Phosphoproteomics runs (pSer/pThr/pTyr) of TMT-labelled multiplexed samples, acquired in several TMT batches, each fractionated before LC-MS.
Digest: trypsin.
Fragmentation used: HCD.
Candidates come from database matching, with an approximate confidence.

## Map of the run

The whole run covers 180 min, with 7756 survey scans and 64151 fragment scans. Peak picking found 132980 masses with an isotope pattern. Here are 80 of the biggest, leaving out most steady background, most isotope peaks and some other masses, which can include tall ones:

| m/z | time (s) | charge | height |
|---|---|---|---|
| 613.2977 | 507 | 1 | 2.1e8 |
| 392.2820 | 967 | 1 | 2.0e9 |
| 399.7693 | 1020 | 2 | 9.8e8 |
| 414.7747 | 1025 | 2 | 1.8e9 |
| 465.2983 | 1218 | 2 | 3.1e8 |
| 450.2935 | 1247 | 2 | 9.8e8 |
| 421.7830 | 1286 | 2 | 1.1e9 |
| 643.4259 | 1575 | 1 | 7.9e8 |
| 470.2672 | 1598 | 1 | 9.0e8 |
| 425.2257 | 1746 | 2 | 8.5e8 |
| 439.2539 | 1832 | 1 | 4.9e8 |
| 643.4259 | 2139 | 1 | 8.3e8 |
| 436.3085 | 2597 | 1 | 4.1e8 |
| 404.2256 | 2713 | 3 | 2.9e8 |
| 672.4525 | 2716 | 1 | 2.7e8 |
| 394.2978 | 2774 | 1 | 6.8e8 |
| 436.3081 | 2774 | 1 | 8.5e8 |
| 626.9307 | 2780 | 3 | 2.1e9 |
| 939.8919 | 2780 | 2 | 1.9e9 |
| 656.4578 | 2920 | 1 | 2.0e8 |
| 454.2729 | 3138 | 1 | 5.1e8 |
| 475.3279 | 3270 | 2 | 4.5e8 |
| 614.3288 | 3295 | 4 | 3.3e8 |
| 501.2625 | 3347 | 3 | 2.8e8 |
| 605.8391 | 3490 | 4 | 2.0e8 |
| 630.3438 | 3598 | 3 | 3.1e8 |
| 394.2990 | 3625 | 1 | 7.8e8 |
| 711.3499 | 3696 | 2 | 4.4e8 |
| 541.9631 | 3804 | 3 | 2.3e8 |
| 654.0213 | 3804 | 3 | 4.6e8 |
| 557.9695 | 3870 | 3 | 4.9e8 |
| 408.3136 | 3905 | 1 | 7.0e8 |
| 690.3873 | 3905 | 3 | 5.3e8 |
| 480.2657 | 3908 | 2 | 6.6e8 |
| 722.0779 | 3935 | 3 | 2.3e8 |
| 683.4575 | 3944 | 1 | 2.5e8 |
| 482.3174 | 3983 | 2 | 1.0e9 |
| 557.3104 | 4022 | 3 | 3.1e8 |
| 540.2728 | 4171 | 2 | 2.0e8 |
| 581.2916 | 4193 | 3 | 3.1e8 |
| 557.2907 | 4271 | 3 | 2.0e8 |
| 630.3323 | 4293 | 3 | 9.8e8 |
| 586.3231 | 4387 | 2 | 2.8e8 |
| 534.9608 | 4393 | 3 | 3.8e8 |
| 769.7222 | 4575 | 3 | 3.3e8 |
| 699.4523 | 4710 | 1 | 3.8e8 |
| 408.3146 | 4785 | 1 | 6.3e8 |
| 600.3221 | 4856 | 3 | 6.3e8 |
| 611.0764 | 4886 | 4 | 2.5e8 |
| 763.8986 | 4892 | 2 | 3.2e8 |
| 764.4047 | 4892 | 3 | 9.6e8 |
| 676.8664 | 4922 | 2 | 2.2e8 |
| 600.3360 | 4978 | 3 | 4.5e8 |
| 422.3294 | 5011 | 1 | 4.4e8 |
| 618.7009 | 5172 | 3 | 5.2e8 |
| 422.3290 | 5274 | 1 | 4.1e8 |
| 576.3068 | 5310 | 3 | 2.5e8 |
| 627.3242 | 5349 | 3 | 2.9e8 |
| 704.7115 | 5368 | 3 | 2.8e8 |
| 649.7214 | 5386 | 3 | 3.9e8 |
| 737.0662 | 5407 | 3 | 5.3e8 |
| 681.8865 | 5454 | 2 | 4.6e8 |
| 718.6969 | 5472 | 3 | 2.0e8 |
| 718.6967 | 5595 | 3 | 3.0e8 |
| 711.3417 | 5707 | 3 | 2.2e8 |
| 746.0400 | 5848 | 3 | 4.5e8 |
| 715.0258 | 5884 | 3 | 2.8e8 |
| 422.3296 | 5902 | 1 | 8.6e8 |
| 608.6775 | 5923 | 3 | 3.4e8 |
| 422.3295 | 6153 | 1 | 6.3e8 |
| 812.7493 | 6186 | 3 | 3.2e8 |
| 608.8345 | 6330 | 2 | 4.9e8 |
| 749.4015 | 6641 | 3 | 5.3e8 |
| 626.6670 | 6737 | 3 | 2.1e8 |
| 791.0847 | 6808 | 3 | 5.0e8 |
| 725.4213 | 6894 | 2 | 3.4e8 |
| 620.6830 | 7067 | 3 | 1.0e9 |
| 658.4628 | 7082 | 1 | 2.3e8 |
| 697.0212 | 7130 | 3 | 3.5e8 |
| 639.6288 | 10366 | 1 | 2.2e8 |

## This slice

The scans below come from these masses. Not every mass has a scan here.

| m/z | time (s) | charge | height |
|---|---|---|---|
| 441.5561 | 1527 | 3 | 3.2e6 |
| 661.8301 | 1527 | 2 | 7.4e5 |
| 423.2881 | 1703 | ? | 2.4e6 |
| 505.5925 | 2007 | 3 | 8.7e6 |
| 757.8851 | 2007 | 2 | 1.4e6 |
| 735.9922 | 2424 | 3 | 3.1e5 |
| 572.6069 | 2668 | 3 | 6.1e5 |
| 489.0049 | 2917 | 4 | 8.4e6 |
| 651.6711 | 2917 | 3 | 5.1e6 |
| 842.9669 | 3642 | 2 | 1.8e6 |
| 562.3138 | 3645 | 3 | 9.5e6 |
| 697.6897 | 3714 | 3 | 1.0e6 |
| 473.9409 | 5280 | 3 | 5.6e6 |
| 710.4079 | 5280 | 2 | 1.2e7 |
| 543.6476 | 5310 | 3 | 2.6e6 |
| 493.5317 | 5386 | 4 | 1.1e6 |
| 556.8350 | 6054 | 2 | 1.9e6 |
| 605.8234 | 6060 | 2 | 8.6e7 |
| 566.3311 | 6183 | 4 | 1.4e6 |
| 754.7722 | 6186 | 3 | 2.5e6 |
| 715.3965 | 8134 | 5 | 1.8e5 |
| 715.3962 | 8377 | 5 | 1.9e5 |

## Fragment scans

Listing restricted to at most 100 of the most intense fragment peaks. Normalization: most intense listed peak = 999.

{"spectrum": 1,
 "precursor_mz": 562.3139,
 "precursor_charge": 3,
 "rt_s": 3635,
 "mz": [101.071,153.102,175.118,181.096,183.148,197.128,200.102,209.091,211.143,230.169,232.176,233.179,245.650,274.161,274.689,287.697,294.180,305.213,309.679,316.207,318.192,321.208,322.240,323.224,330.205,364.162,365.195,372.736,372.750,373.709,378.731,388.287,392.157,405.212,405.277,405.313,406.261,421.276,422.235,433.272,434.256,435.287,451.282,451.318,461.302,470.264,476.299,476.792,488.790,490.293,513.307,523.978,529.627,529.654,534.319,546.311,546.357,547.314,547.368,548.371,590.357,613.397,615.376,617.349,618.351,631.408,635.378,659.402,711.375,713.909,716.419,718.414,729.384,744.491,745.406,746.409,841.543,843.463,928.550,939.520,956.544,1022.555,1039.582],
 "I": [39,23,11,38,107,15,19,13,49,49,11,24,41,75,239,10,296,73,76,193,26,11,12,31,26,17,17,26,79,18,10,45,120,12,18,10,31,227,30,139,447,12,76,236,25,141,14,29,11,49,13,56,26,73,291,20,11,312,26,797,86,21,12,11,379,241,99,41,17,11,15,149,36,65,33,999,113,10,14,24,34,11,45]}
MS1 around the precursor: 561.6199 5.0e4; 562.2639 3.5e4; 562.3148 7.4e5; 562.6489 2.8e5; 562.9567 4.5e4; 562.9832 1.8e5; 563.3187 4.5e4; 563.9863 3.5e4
Fragment assignments: 101.071 -> imm Q, 183.148 -> int. PL-CO, 200.102 -> int. AQ, 211.143 -> int. PL, 274.689 -> y(2)++, 305.213 -> tag ion, 316.207 -> y(3)-H3PO4++, 365.195 -> y(3)++, 372.750 -> y(4)-H3PO4++, 392.157 -> int. PLT[Phospho], 405.277 -> a(1)+, 421.276 -> y(5)-H3PO4++, 433.272 -> b(1)+, 451.318 -> y(1)+, 470.264 -> y(5)++, 490.293 -> b(2)+, 529.654 -> precursor-H3PO4+++, 547.314 -> b(3)+, 548.371 -> y(2)+, 590.357 -> a(4)+, 618.351 -> b(4)+, 631.408 -> y(3)-H3PO4+, 711.375 -> y(3)-H2O+, 718.414 -> a(5)+, 729.384 -> y(3)+, 744.491 -> y(4)-H3PO4+, 746.409 -> b(5)+, 841.543 -> y(5)-H3PO4+, 843.463 -> b(6)+, 928.550 -> a(7)+, 939.520 -> y(5)+, 956.544 -> b(7)+, 1039.582 -> b(8)-H3PO4+
Best hit: [TMTpro]-QGGAQPLT[Phospho]PK[TMTpro]
Match confidence: 99%
Alternatives: none close

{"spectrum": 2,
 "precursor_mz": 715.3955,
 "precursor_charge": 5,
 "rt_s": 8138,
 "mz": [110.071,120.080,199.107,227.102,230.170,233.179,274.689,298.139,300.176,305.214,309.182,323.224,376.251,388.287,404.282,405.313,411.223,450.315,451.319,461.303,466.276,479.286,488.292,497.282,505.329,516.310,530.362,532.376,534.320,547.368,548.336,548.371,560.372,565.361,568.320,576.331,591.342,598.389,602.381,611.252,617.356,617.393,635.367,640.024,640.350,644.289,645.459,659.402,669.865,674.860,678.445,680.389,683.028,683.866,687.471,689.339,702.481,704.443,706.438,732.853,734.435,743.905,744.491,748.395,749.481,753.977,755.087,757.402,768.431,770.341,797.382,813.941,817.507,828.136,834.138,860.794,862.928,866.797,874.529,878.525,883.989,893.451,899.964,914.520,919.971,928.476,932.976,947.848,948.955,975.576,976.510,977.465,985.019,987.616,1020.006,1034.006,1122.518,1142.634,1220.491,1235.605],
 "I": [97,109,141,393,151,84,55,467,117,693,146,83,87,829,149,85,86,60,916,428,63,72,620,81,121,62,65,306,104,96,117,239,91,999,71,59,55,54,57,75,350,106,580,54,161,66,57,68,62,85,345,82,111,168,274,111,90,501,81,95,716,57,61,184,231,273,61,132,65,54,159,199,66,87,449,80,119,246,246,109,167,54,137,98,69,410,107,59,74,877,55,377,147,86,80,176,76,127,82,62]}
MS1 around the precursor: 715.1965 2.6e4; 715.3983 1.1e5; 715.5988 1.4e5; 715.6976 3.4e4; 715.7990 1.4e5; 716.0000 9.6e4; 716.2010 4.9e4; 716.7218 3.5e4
Fragment assignments: 110.071 -> imm H, 120.080 -> imm F, 199.107 -> int. PE-CO, 227.102 -> int. PE, 298.139 -> int. PEA, 305.214 -> tag ion, 376.251 -> b(1)+, 411.223 -> int. PEAL, 451.319 -> y(1)+, 479.286 -> y(6)-H2O++, 488.292 -> y(6)++, 516.310 -> b(3)-H2O+, 530.362 -> int. K[TMTpro]P, 532.376 -> int. VK[TMTpro], 534.320 -> b(3)+, 548.336 -> y(2)-NH3+, 565.361 -> y(2)+, 617.356 -> b(4)-H2O+, 635.367 -> b(4)+, 640.350 -> b(10)-H3PO4++, 645.459 -> int. LVK[TMTpro], 659.402 -> int. K[TMTpro]PE, 678.445 -> y(3)+, 683.866 -> b(11)-H3PO4++, 689.339 -> b(10)++, 702.481 -> int. GLVK[TMTpro], 704.443 -> y(7)++, 706.438 -> a(5)+, 732.853 -> b(11)++, 734.435 -> b(5)+, 749.481 -> y(4)+, 753.977 -> y(8)++, 757.402 -> b(12)-H3PO4++, 797.382 -> b(12)-H2O++, 813.941 -> b(13)-H3PO4++, 862.928 -> b(13)++, 866.797 -> b(19)+++, 878.525 -> y(5)+, 899.964 -> b(15)-H3PO4++, 928.476 -> b(16)-H3PO4++, 948.955 -> b(15)++, 975.576 -> y(6)+, 977.465 -> b(16)++, 985.019 -> b(17)-H3PO4++, 1034.006 -> b(17)++, 1142.634 -> b(9)-H3PO4+
Best hit: [TMTpro]-AGTTVPES[Phospho]IHSFIGDGLVK[TMTpro]PEALNK[TMTpro]
Match confidence: 95%
Alternatives: none close

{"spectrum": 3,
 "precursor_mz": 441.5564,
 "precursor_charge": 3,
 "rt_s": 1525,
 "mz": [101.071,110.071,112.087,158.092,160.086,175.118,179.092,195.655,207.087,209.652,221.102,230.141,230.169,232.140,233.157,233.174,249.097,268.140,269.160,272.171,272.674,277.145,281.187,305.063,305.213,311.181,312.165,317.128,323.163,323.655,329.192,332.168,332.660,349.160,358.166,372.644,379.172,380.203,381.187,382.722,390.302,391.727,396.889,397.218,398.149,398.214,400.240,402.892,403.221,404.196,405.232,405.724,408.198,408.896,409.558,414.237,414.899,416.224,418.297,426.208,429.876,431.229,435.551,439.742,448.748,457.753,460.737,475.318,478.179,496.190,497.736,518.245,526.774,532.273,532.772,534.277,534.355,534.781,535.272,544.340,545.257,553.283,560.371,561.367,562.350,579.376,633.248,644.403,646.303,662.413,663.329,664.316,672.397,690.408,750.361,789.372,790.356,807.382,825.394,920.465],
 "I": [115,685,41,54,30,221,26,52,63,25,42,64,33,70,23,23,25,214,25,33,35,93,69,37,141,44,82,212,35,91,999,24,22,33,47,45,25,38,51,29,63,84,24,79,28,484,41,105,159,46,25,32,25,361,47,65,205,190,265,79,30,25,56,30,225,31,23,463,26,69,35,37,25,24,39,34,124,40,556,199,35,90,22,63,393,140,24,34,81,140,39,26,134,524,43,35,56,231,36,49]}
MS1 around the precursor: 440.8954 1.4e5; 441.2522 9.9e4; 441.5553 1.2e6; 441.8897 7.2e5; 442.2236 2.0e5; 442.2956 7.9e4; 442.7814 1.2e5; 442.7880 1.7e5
Fragment assignments: 101.071 -> imm Q, 110.071 -> imm H, 112.087 -> imm R-NH3, 158.092 -> y(1)-NH3+, 175.118 -> y(1)+, 232.140 -> y(2)+, 268.140 -> y(5)-H3PO4++, 305.063 -> int. HS[Phospho], 305.213 -> tag ion, 311.181 -> y(3)-H2O+, 312.165 -> y(3)-NH3+, 317.128 -> y(5)++, 329.192 -> y(3)+, 332.168 -> y(6)-H3PO4++, 372.644 -> y(6)-NH3++, 390.302 -> a(1)+, 398.214 -> y(4)-H3PO4+, 404.196 -> y(8)-H3PO4++, 405.232 -> b(5)-H2O++, 405.724 -> b(5)-NH3++, 408.896 -> precursor-H3PO4+++, 414.237 -> b(5)++, 418.297 -> b(1)+, 435.551 -> precursor-H2O+++, 448.748 -> b(6)-H3PO4++, 475.318 -> b(2)+, 478.179 -> y(4)-H2O+, 496.190 -> y(4)+, 497.736 -> b(6)++, 534.355 -> a(3)+, 535.272 -> y(5)-H3PO4+, 544.340 -> b(3)-H2O+, 562.350 -> b(3)+, 633.248 -> y(5)+, 662.413 -> a(4)+, 663.329 -> y(6)-H3PO4+, 672.397 -> b(4)-H2O+, 690.408 -> b(4)+, 750.361 -> y(7)-H3PO4+, 807.382 -> y(8)-H3PO4+
Best hit: [TMTpro]-LGSQHS[Phospho]PGR
Match confidence: 99%
Alternatives: none close

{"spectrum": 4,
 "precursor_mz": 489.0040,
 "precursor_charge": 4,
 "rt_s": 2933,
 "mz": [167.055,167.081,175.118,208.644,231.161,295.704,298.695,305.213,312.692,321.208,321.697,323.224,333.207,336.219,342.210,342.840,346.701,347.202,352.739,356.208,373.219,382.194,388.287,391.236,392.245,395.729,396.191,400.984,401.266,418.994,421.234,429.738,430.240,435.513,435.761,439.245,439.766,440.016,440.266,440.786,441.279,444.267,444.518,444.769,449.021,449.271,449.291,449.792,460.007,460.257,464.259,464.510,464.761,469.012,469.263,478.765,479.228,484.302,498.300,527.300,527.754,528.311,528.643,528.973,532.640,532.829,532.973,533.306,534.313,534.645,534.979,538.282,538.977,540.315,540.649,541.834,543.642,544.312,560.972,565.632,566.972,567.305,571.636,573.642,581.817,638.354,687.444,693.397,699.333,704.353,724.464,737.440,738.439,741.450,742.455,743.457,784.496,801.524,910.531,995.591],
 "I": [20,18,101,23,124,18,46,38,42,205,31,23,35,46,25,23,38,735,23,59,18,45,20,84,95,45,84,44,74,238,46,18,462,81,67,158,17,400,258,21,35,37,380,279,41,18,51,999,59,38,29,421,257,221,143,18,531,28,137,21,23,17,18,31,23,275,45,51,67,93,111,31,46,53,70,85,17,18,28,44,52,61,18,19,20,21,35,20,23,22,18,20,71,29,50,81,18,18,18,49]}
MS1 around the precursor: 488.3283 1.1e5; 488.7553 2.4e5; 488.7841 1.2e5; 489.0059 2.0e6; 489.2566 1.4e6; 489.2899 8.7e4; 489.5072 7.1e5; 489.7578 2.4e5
Fragment assignments: 175.118 -> y(1)+, 231.161 -> b(1)++, 305.213 -> tag ion, 312.692 -> b(2)++, 347.202 -> b(3)-H3PO4++, 352.739 -> y(3)++, 395.729 -> b(4)-H3PO4++, 396.191 -> b(3)++, 401.266 -> y(4)++, 441.279 -> y(5)-NH3++, 449.792 -> y(5)++, 464.510 -> precursor-H3PO4++++, 464.761 -> precursor-H3PO4++++ M+1, 479.228 -> b(5)-H3PO4++, 484.302 -> y(6)-H3PO4++, 527.754 -> b(6)-H3PO4++, 532.829 -> y(7)-H3PO4++, 581.817 -> y(7)++, 687.444 -> y(3)-NH3+, 693.397 -> b(3)-H3PO4+, 724.464 -> int. PPPK[TMTpro], 784.496 -> y(4)-NH3+, 801.524 -> y(4)+
Best hit: [TMTpro]-RYS[Phospho]PS[Phospho]PPPK[TMTpro]R
Match confidence: 99%
Alternatives: none close

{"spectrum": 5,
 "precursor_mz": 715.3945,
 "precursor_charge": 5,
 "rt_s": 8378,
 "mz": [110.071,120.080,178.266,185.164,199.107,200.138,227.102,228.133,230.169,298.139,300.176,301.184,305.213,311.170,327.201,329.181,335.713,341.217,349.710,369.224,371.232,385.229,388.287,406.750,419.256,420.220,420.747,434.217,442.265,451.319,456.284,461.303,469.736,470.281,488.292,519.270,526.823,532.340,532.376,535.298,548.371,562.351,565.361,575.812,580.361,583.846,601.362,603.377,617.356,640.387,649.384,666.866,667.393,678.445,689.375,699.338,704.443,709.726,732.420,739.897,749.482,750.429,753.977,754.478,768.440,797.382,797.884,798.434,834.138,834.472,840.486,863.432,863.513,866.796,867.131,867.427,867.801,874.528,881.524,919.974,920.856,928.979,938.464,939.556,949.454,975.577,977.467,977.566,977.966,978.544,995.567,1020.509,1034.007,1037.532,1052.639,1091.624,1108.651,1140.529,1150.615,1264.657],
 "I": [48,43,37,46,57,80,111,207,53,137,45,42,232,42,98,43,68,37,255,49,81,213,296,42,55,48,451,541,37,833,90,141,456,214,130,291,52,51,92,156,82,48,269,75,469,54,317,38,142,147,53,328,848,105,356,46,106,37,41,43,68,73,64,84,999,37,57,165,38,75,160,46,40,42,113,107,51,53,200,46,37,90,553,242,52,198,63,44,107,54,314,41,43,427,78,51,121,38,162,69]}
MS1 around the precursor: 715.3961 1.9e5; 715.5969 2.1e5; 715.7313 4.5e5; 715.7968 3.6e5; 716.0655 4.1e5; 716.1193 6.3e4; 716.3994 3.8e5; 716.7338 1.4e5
Fragment assignments: 110.071 -> imm H, 120.080 -> imm F, 305.213 -> tag ion, 451.319 -> y(1)+, 488.292 -> y(6)++, 565.361 -> y(2)+, 617.356 -> b(4)-H3PO4+, 678.445 -> y(3)+, 704.443 -> y(7)++, 749.482 -> y(4)+, 753.977 -> y(8)++, 754.478 -> y(8)++ M+1, 797.382 -> b(12)-H2O++, 797.884 -> b(12)-H2O++ M+1, 866.796 -> b(19)+++, 867.131 -> b(19)+++ M+1, 975.577 -> y(6)+, 977.467 -> b(16)++, 977.966 -> b(16)++ M+1, 1034.007 -> b(17)++
Best hit: [TMTpro]-AGTT[Phospho]VPESIHSFIGDGLVK[TMTpro]PEALNK[TMTpro]
Match confidence: 40%
Alternatives: [TMTpro]-AGT[Phospho]TVPESIHSFIGDGLVK[TMTpro]PEALNK[TMTpro] (confidence 25%); [TMTpro]-AGTTVPES[Phospho]IHSFIGDGLVK[TMTpro]PEALNK[TMTpro] (confidence 15%); none of these (confidence 20%)
Same sequence; the site is what is uncertain.

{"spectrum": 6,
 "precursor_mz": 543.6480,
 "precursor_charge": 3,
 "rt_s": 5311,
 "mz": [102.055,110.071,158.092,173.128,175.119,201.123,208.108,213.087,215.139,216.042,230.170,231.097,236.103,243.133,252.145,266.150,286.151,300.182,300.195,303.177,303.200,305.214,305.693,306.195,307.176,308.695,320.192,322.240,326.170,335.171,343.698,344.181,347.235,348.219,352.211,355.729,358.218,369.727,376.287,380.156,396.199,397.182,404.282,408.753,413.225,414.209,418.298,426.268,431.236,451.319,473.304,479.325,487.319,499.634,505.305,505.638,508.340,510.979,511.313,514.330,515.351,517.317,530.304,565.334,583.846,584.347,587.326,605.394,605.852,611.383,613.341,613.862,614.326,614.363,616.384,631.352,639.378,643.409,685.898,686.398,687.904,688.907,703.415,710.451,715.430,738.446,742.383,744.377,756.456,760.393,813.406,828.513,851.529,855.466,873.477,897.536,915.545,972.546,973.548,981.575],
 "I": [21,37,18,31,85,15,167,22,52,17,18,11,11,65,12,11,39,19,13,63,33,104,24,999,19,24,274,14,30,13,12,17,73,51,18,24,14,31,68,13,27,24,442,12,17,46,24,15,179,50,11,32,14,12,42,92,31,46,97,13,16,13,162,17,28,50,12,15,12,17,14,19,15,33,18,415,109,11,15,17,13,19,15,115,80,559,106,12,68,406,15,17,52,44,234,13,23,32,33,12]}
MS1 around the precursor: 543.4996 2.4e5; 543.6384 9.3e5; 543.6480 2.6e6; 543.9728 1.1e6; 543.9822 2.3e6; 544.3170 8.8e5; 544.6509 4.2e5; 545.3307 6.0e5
Fragment assignments: none
Best hit: no confident match

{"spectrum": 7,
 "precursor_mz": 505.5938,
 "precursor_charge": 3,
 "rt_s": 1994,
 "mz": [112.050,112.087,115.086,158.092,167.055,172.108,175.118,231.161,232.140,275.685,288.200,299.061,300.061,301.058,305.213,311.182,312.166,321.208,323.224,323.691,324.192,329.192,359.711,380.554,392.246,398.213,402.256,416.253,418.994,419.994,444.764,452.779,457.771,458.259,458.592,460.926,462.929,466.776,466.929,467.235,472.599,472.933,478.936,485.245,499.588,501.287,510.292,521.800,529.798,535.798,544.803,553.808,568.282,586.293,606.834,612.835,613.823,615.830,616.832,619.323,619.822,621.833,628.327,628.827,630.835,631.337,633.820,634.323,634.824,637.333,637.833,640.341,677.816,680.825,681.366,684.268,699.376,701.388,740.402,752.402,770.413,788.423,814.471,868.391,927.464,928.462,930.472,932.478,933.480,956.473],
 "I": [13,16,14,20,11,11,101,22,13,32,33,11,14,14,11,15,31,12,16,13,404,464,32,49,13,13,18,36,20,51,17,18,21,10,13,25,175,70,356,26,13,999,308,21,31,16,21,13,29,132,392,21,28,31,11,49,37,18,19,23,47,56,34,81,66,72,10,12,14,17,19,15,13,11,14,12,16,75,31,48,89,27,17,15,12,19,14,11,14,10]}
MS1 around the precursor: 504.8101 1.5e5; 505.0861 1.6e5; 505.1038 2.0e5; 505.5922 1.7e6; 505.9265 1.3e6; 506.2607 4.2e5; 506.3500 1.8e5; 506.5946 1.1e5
Fragment assignments: 112.087 -> imm R-NH3, 158.092 -> y(1)-NH3+, 175.118 -> y(1)+, 231.161 -> b(1)++, 232.140 -> y(2)+, 305.213 -> tag ion, 311.182 -> y(3)-H2O+, 312.166 -> y(3)-NH3+, 324.192 -> b(3)++, 329.192 -> y(3)+, 359.711 -> b(4)++, 398.213 -> y(4)-H3PO4+, 416.253 -> b(5)++, 457.771 -> b(6)-H2O++, 458.259 -> b(6)-NH3++, 466.776 -> b(6)++, 472.933 -> precursor-H3PO4+++, 485.245 -> y(5)-H3PO4+, 499.588 -> precursor-H2O+++, 501.287 -> b(7)-H2O++, 510.292 -> b(7)++, 544.803 -> b(8)-H3PO4++, 586.293 -> y(6)-H3PO4+, 621.833 -> b(10)-H3PO4++, 684.268 -> y(6)+, 699.376 -> y(7)-H3PO4+, 701.388 -> b(4)-NH3+, 770.413 -> y(8)-H3PO4+, 814.471 -> b(5)-NH3+, 868.391 -> y(8)+, 956.473 -> y(10)-H3PO4+
Best hit: [TMTpro]-RADALTSS[Phospho]PGR
Match confidence: 95%
Alternatives: none close

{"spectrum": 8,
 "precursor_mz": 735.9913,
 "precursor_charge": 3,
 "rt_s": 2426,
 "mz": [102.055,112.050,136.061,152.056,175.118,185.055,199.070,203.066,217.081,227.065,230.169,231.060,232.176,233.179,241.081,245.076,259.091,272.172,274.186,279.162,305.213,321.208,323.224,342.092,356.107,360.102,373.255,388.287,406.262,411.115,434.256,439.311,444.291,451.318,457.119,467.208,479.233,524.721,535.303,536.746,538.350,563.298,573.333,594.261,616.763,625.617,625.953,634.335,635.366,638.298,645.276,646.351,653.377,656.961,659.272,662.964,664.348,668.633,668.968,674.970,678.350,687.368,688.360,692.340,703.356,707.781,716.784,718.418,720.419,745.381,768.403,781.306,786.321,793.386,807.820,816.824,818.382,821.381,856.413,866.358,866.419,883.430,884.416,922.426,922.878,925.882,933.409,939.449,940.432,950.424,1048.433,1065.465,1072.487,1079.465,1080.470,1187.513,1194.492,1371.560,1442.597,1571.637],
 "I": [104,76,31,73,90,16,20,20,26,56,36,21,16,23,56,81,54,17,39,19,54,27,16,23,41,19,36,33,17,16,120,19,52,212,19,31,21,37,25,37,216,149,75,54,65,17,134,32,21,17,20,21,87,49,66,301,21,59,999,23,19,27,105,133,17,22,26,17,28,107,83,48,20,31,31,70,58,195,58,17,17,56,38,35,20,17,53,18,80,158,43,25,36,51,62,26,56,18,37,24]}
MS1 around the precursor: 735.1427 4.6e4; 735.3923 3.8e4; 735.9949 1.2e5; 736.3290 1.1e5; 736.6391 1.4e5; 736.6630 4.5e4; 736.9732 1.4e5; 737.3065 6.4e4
Fragment assignments: 102.055 -> imm E, 305.213 -> tag ion, 342.092 -> int. DED-H2O, 360.102 -> int. DED, 406.262 -> a(1)+, 434.256 -> b(1)+, 451.318 -> y(1)+, 535.303 -> a(2)+, 538.350 -> y(2)+, 563.298 -> b(2)+, 635.366 -> y(3)-H2O+, 653.377 -> y(3)+, 664.348 -> a(3)+, 692.340 -> b(3)+, 768.403 -> y(4)+, 793.386 -> a(4)+, 821.381 -> b(4)+, 883.430 -> y(5)+, 922.426 -> a(5)+, 950.424 -> b(5)+, 1079.465 -> b(6)+, 1080.470 -> b(6)+ M+1, 1194.492 -> b(7)+
Best hit: [TMTpro]-EEEEEEDEDDDSK[TMTpro]
Match confidence: 99%
Alternatives: none close

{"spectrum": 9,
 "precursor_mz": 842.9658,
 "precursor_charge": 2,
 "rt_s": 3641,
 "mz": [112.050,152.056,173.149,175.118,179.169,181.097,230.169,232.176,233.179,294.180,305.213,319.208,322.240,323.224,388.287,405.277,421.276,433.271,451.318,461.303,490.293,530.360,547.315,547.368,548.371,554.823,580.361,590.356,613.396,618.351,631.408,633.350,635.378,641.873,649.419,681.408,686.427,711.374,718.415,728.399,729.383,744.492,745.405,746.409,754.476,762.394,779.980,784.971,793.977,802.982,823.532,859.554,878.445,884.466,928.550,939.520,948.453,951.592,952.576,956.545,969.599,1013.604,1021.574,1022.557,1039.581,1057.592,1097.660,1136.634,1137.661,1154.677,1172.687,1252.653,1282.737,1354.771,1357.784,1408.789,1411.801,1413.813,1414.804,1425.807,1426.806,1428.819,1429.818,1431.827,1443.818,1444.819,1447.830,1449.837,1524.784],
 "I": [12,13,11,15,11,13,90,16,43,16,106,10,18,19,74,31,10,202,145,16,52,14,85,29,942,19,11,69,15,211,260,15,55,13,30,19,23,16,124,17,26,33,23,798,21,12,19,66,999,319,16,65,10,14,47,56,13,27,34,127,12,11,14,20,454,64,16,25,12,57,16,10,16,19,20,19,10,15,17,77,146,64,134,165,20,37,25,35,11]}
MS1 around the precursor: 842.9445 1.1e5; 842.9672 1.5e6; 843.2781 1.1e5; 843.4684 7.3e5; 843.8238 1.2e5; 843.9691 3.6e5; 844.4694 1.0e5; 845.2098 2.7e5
Same neutral mass as scan 1, in a different charge state and at about the same time. Shared peaks include that scan's b(3)+, b(4)+, b(5)+, b(7)+, y(1)+, y(2)+, y(3)+ and y(5)+.
Fragment assignments: 305.213 -> tag ion, 405.277 -> a(1)+, 421.276 -> y(5)-H3PO4++, 433.271 -> b(1)+, 451.318 -> y(1)+, 490.293 -> b(2)+, 530.360 -> y(2)-H2O+, 547.315 -> b(3)+, 548.371 -> y(2)+, 590.356 -> a(4)+, 618.351 -> b(4)+, 631.408 -> y(3)-H3PO4+, 711.374 -> y(3)-H2O+, 718.415 -> a(5)+, 728.399 -> b(5)-H2O+, 729.383 -> y(3)+, 744.492 -> y(4)-H3PO4+, 746.409 -> b(5)+, 793.977 -> precursor-H3PO4++, 928.550 -> a(7)+, 939.520 -> y(5)+, 956.545 -> b(7)+, 969.599 -> y(6)-H3PO4+, 1039.581 -> b(8)-H3PO4+, 1097.660 -> y(8)-H3PO4+, 1136.634 -> b(9)-H3PO4+, 1154.677 -> y(9)-H3PO4+, 1252.653 -> y(9)+
Best hit: [TMTpro]-QGGAQPLT[Phospho]PK[TMTpro]
Match confidence: 99%
Alternatives: none close

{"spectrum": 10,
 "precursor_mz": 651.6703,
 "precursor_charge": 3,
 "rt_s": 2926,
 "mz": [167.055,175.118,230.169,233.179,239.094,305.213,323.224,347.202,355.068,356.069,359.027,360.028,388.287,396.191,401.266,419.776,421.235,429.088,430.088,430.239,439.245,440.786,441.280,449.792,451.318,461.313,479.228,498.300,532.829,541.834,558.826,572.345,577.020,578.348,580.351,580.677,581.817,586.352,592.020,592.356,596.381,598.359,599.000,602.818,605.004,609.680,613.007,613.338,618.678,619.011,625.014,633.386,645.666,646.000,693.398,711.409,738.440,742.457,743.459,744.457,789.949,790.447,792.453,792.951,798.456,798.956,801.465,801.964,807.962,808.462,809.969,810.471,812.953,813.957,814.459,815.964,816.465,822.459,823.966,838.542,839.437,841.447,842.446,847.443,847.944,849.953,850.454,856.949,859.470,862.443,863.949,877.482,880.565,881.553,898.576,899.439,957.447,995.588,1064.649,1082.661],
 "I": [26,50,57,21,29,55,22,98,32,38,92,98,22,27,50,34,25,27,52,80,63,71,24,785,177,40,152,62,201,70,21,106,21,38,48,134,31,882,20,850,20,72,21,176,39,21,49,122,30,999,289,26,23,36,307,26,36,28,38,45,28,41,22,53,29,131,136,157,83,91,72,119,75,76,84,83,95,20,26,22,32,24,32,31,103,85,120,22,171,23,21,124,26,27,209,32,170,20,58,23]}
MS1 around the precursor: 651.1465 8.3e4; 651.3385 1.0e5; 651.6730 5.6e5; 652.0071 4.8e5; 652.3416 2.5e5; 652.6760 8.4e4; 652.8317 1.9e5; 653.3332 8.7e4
The same neutral mass as scan 4, at another charge and at about the same time. Shared peaks include that scan's b(3)++, y(1)+, y(4)++, y(5)++ and y(7)++.
Fragment assignments: 175.118 -> y(1)+, 305.213 -> tag ion, 347.202 -> b(3)-H3PO4++, 396.191 -> b(3)++, 401.266 -> y(4)++, 441.280 -> y(5)-NH3++, 449.792 -> y(5)++, 461.313 -> b(1)+, 479.228 -> b(5)-H3PO4++, 532.829 -> y(7)-H3PO4++, 581.817 -> y(7)++, 596.381 -> a(2)+, 619.011 -> precursor-H3PO4+++, 645.666 -> precursor-H2O+++, 646.000 -> precursor-NH3+++, 693.398 -> b(3)-H3PO4+, 790.447 -> b(4)-H3PO4+, 881.553 -> y(5)-NH3+, 898.576 -> y(5)+, 957.447 -> b(5)-H3PO4+, 1064.649 -> y(7)-H3PO4+
Best hit: [TMTpro]-RYS[Phospho]PS[Phospho]PPPK[TMTpro]R
Match confidence: 99%
Alternatives: none close

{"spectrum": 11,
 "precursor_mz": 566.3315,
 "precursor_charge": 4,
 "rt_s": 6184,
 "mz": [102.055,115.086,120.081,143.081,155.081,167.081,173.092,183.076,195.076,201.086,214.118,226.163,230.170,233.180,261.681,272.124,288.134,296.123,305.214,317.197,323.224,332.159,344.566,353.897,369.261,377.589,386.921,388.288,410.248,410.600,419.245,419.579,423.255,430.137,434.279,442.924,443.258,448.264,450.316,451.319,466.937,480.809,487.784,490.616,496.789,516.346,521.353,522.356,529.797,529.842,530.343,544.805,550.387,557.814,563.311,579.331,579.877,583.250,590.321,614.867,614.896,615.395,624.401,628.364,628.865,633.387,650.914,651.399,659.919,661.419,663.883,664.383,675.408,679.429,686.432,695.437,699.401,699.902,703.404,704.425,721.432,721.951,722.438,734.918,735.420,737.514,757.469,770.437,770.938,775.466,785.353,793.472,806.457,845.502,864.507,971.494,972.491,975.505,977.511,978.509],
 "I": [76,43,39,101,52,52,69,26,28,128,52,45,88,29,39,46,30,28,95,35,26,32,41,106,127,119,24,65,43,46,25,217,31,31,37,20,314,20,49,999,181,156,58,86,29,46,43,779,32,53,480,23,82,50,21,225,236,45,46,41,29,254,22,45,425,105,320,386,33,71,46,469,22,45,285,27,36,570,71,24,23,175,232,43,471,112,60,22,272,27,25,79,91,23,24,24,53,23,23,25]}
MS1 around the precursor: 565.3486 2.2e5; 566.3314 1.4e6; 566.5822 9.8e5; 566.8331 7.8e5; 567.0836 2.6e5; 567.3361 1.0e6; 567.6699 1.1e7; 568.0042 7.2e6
Fragment assignments: 102.055 -> imm E, 115.086 -> int. AA-CO, 143.081 -> int. AA, 155.081 -> int. PG, 173.092 -> int. AE-CO, 183.076 -> int. AE-H2O, 201.086 -> int. AE, 214.118 -> int. AAA, 226.163 -> y(1)++, 261.681 -> y(2)++, 272.124 -> int. AAE, 305.214 -> tag ion, 317.197 -> y(3)-H2O++, 369.261 -> b(1)++, 451.319 -> y(1)+, 480.809 -> b(4)-H3PO4++, 522.356 -> y(2)+, 529.797 -> b(4)++, 530.343 -> b(5)-H3PO4++, 579.331 -> b(5)++, 579.877 -> b(6)-H3PO4++, 615.395 -> b(7)-H3PO4++, 628.865 -> b(6)++, 633.387 -> y(3)-H2O+, 650.914 -> b(8)-H3PO4++, 651.399 -> y(3)+, 664.383 -> b(7)++, 686.432 -> b(9)-H3PO4++, 699.902 -> b(8)++, 704.425 -> y(4)-H2O+, 721.951 -> b(10)-H3PO4++, 722.438 -> y(4)+, 735.420 -> b(9)++, 737.514 -> b(1)+, 757.469 -> b(11)-H3PO4++, 770.938 -> b(10)++, 775.466 -> y(5)-H2O+, 793.472 -> y(5)+, 806.457 -> b(11)++, 864.507 -> y(6)+
Best hit: [TMTpro]-K[TMTpro]PGS[Phospho]VVAAAAAEAK[TMTpro]
Match confidence: 95%
Alternatives: none close

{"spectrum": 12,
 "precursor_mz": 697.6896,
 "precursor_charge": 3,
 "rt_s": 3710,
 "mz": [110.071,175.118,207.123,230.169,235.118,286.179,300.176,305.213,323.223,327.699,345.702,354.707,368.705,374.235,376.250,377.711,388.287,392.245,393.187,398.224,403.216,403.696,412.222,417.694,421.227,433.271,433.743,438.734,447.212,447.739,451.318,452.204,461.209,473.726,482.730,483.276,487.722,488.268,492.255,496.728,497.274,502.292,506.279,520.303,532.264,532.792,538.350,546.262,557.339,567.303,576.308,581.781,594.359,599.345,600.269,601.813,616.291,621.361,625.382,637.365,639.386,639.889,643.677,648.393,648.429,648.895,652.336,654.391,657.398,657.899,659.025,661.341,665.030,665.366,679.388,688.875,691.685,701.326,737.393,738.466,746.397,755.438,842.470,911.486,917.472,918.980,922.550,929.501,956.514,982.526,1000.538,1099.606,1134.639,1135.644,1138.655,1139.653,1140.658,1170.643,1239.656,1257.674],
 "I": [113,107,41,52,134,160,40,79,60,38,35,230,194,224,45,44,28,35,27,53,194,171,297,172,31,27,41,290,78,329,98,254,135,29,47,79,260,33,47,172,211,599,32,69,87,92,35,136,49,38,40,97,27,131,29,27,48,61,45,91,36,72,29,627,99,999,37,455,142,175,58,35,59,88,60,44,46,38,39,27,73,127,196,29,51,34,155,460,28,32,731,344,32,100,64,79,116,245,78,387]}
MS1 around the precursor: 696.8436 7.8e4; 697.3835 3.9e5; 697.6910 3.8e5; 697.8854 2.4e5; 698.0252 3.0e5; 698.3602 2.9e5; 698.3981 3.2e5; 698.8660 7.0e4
Fragment assignments: 110.071 -> imm H, 175.118 -> y(1)+, 207.123 -> int. PH-CO, 235.118 -> int. PH, 305.213 -> tag ion, 327.699 -> y(6)++, 368.705 -> b(5)-H3PO4++, 376.250 -> b(1)+, 393.187 -> int. PHSA, 412.222 -> b(6)-H3PO4++, 417.694 -> b(5)++, 433.271 -> b(2)+, 447.739 -> b(7)-H3PO4++, 452.204 -> b(6)-H2O++, 461.209 -> b(6)++, 487.722 -> b(7)-H2O++, 492.255 -> y(10)-NH3++, 496.728 -> b(7)++, 497.274 -> b(8)-H3PO4++, 502.292 -> b(3)-H3PO4+, 532.792 -> b(9)-H3PO4++, 546.262 -> b(8)++, 557.339 -> y(5)+, 576.308 -> b(10)-H3PO4++, 581.781 -> b(9)++, 599.345 -> b(4)-H3PO4+, 600.269 -> b(3)+, 616.291 -> b(10)-H2O++, 637.365 -> y(6)-NH3+, 654.391 -> y(6)+, 665.030 -> precursor-H3PO4+++, 665.366 -> precursor-H3PO4+++ M+1, 691.685 -> precursor-H2O+++, 737.393 -> y(15)-H2O++, 746.397 -> y(15)++, 755.438 -> y(7)+, 842.470 -> y(8)+, 911.486 -> y(9)-H2O+, 929.501 -> y(9)+, 982.526 -> y(10)-H2O+, 1000.538 -> y(10)+, 1099.606 -> y(11)+, 1170.643 -> y(12)+, 1239.656 -> y(13)-H2O+, 1257.674 -> y(13)+
Best hit: [TMTpro]-AGS[Phospho]PHSAVASSTPPSVVR
Match confidence: 99%
Alternatives: none close

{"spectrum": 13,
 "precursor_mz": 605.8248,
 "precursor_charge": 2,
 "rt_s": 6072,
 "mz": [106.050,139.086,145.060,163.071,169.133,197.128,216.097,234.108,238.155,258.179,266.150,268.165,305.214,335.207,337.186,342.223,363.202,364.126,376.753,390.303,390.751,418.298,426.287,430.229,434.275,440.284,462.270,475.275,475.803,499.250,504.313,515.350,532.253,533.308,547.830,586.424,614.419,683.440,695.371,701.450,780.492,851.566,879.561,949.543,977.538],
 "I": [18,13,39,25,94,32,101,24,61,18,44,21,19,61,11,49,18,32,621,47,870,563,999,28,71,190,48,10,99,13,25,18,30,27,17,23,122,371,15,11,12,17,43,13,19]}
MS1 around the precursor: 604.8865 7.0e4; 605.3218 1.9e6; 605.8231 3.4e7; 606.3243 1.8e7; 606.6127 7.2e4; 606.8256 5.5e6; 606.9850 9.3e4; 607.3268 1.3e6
Fragment assignments: 106.050 -> y(1)+, 145.060 -> y(2)-H2O+, 163.071 -> y(2)+, 216.097 -> y(3)-H2O+, 234.108 -> y(3)+, 268.165 -> int. PVA, 305.214 -> tag ion, 364.126 -> int. PVS[Phospho], 390.303 -> a(1)+, 418.298 -> b(1)+, 430.229 -> y(5)+, 499.250 -> y(6)-H3PO4+, 515.350 -> b(2)+, 586.424 -> a(3)+, 614.419 -> b(3)+, 683.440 -> b(4)-H3PO4+, 695.371 -> y(8)-H3PO4+, 780.492 -> b(5)-H3PO4+, 879.561 -> b(6)-H3PO4+, 949.543 -> a(6)+, 977.538 -> b(6)+
Best hit: [TMTpro]-LPVS[Phospho]PVAGS
Match confidence: 99%
Alternatives: none close

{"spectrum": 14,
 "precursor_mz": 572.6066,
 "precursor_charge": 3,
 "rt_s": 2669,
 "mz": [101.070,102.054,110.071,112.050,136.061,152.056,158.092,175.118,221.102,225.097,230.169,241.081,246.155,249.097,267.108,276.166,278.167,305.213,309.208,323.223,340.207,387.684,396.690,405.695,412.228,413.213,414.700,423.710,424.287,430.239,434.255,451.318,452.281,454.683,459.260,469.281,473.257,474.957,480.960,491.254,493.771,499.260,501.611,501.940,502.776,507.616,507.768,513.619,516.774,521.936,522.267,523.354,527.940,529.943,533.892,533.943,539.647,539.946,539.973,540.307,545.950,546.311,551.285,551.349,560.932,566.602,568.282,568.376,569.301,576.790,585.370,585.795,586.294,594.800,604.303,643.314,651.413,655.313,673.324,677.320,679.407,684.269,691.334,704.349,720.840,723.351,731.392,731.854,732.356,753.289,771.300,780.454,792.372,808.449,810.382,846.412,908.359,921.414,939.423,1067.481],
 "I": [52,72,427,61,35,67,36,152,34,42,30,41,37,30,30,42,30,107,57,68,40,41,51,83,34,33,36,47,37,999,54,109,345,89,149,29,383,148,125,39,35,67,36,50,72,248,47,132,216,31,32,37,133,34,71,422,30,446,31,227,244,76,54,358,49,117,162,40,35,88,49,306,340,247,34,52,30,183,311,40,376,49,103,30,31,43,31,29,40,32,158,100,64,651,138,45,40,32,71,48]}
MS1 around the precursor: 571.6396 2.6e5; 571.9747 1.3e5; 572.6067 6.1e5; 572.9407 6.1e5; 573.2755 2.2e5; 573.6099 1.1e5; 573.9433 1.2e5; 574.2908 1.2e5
Fragment assignments: 101.070 -> imm Q, 102.054 -> imm E, 110.071 -> imm H, 158.092 -> y(1)-NH3+, 175.118 -> y(1)+, 225.097 -> int. HS, 249.097 -> int. EH-H2O, 267.108 -> int. EH, 276.166 -> y(2)+, 305.213 -> tag ion, 405.695 -> y(8)-H3PO4++, 412.228 -> y(4)-H2O+, 413.213 -> y(4)-NH3+, 424.287 -> a(1)+, 430.239 -> y(4)+, 452.281 -> b(1)+, 454.683 -> y(8)++, 473.257 -> b(5)++, 499.260 -> y(5)-H3PO4+, 507.768 -> b(6)-H2O++, 516.774 -> b(6)++, 523.354 -> a(2)+, 539.946 -> precursor-H3PO4+++, 551.285 -> b(7)-H2O++, 551.349 -> b(2)+, 566.602 -> precursor-H2O+++, 586.294 -> y(6)-H3PO4+, 594.800 -> b(8)-H3PO4++, 651.413 -> a(3)+, 673.324 -> y(7)-H3PO4+, 679.407 -> b(3)+, 684.269 -> y(6)+, 753.289 -> y(7)-H2O+, 771.300 -> y(7)+, 780.454 -> a(4)+, 808.449 -> b(4)+, 810.382 -> y(8)-H3PO4+, 908.359 -> y(8)+, 939.423 -> y(9)-H3PO4+, 1067.481 -> y(10)-H3PO4+
Best hit: [TMTpro]-FVQEHSSS[Phospho]PGTR
Match confidence: 95%
Alternatives: [TMTpro]-FVQEHSS[Phospho]SPGTR (confidence 5%)
Same sequence; the site is what is uncertain.

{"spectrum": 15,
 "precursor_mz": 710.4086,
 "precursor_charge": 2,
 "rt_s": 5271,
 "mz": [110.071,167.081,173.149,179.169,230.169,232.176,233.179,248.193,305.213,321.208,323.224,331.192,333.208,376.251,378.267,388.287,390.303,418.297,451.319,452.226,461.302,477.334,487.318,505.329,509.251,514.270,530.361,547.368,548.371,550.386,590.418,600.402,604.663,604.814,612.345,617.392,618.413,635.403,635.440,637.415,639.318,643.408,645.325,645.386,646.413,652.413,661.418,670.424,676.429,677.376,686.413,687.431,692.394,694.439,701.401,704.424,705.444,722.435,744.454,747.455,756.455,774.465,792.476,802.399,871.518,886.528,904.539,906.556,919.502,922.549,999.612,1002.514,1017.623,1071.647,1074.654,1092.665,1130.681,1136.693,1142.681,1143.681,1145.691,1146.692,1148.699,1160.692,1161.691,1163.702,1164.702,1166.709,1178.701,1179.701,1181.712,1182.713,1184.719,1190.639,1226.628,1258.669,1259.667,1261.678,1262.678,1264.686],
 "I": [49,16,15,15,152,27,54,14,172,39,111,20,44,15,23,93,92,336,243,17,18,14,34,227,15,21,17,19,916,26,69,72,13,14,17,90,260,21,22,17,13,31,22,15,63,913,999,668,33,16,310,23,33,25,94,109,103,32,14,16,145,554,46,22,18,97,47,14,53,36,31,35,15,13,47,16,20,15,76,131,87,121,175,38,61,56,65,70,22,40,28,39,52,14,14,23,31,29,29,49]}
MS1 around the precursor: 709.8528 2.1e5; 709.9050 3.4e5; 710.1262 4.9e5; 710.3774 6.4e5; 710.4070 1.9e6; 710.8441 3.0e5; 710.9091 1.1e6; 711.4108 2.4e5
Fragment assignments: 305.213 -> tag ion, 390.303 -> a(1)+, 418.297 -> b(1)+, 451.319 -> y(1)+, 477.334 -> a(2)+, 487.318 -> b(2)-H2O+, 505.329 -> b(2)+, 530.361 -> y(2)-H2O+, 548.371 -> y(2)+, 590.418 -> a(3)+, 600.402 -> b(3)-H2O+, 617.392 -> y(3)-H3PO4+, 618.413 -> b(3)+, 661.418 -> precursor-H3PO4++, 687.431 -> b(4)-H2O+, 701.401 -> precursor-H2O++, 704.424 -> y(4)-H3PO4+, 705.444 -> b(4)+, 774.465 -> b(5)-H3PO4+, 802.399 -> y(4)+, 871.518 -> b(6)-H3PO4+, 904.539 -> y(6)-H3PO4+, 1002.514 -> y(6)+
Best hit: [TMTpro]-LSISS[Phospho]PK[TMTpro]
Match confidence: 95%
Alternatives: none close

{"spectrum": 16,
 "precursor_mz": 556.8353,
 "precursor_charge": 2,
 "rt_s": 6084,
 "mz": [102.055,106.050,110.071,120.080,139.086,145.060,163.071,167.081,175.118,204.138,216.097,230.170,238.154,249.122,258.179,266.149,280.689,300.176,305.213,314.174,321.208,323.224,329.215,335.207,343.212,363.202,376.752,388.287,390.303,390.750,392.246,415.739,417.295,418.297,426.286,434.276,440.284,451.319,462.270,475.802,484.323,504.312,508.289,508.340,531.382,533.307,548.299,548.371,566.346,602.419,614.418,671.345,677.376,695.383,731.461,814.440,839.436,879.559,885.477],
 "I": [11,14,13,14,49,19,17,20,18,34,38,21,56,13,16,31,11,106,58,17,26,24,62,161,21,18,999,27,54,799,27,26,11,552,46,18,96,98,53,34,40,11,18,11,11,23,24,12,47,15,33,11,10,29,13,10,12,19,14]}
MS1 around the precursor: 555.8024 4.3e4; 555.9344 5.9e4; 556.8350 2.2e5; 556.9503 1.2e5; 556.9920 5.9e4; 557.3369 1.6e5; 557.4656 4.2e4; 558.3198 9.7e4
Relative to scan 13, the neutral mass is about 97.98 Da lighter. The peaks in common include that scan's b(1)+, b(3)+, y(1)+ and y(2)+. Shifted by that mass: that scan's b(6)+ to 879.559.
Fragment assignments: 106.050 -> y(1)+, 145.060 -> y(2)-H2O+, 163.071 -> y(2)+, 216.097 -> y(3)-H2O+, 305.213 -> tag ion, 390.303 -> a(1)+, 418.297 -> b(1)+, 614.418 -> b(3)+, 879.559 -> b(6)+
Best hit: [TMTpro]-LPVS[Dehydrated]PVAGS
Match confidence: 85%
Alternatives: none of these (confidence 15%)

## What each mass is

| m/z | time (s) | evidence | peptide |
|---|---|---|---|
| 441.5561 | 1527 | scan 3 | [TMTpro]-LGSQHS[Phospho]PGR |
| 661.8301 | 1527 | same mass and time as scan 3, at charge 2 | [TMTpro]-LGSQHS[Phospho]PGR |
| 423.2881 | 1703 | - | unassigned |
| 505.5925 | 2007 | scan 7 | [TMTpro]-RADALTSS[Phospho]PGR |
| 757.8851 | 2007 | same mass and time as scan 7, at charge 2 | [TMTpro]-RADALTSS[Phospho]PGR |
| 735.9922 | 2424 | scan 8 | [TMTpro]-EEEEEEDEDDDSK[TMTpro] |
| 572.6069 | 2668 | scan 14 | [TMTpro]-FVQEHSSS[Phospho]PGTR (site uncertain) |
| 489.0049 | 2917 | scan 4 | [TMTpro]-RYS[Phospho]PS[Phospho]PPPK[TMTpro]R |
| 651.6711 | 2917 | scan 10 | [TMTpro]-RYS[Phospho]PS[Phospho]PPPK[TMTpro]R |
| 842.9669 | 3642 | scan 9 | [TMTpro]-QGGAQPLT[Phospho]PK[TMTpro] |
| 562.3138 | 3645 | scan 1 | [TMTpro]-QGGAQPLT[Phospho]PK[TMTpro] |
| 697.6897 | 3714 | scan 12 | [TMTpro]-AGS[Phospho]PHSAVASSTPPSVVR |
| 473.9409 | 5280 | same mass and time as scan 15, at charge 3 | [TMTpro]-LSISS[Phospho]PK[TMTpro] |
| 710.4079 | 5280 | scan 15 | [TMTpro]-LSISS[Phospho]PK[TMTpro] |
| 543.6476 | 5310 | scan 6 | unassigned |
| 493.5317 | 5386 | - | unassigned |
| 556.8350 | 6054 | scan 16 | [TMTpro]-LPVS[Dehydrated]PVAGS |
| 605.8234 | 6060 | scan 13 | [TMTpro]-LPVS[Phospho]PVAGS |
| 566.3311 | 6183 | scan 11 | [TMTpro]-K[TMTpro]PGS[Phospho]VVAAAAAEAK[TMTpro] |
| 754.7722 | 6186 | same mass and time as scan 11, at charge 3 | [TMTpro]-K[TMTpro]PGS[Phospho]VVAAAAAEAK[TMTpro] |
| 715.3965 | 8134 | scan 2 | [TMTpro]-AGTTVPES[Phospho]IHSFIGDGLVK[TMTpro]PEALNK[TMTpro] |
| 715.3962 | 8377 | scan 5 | [TMTpro]-AGTT[Phospho]VPESIHSFIGDGLVK[TMTpro]PEALNK[TMTpro] (site uncertain) |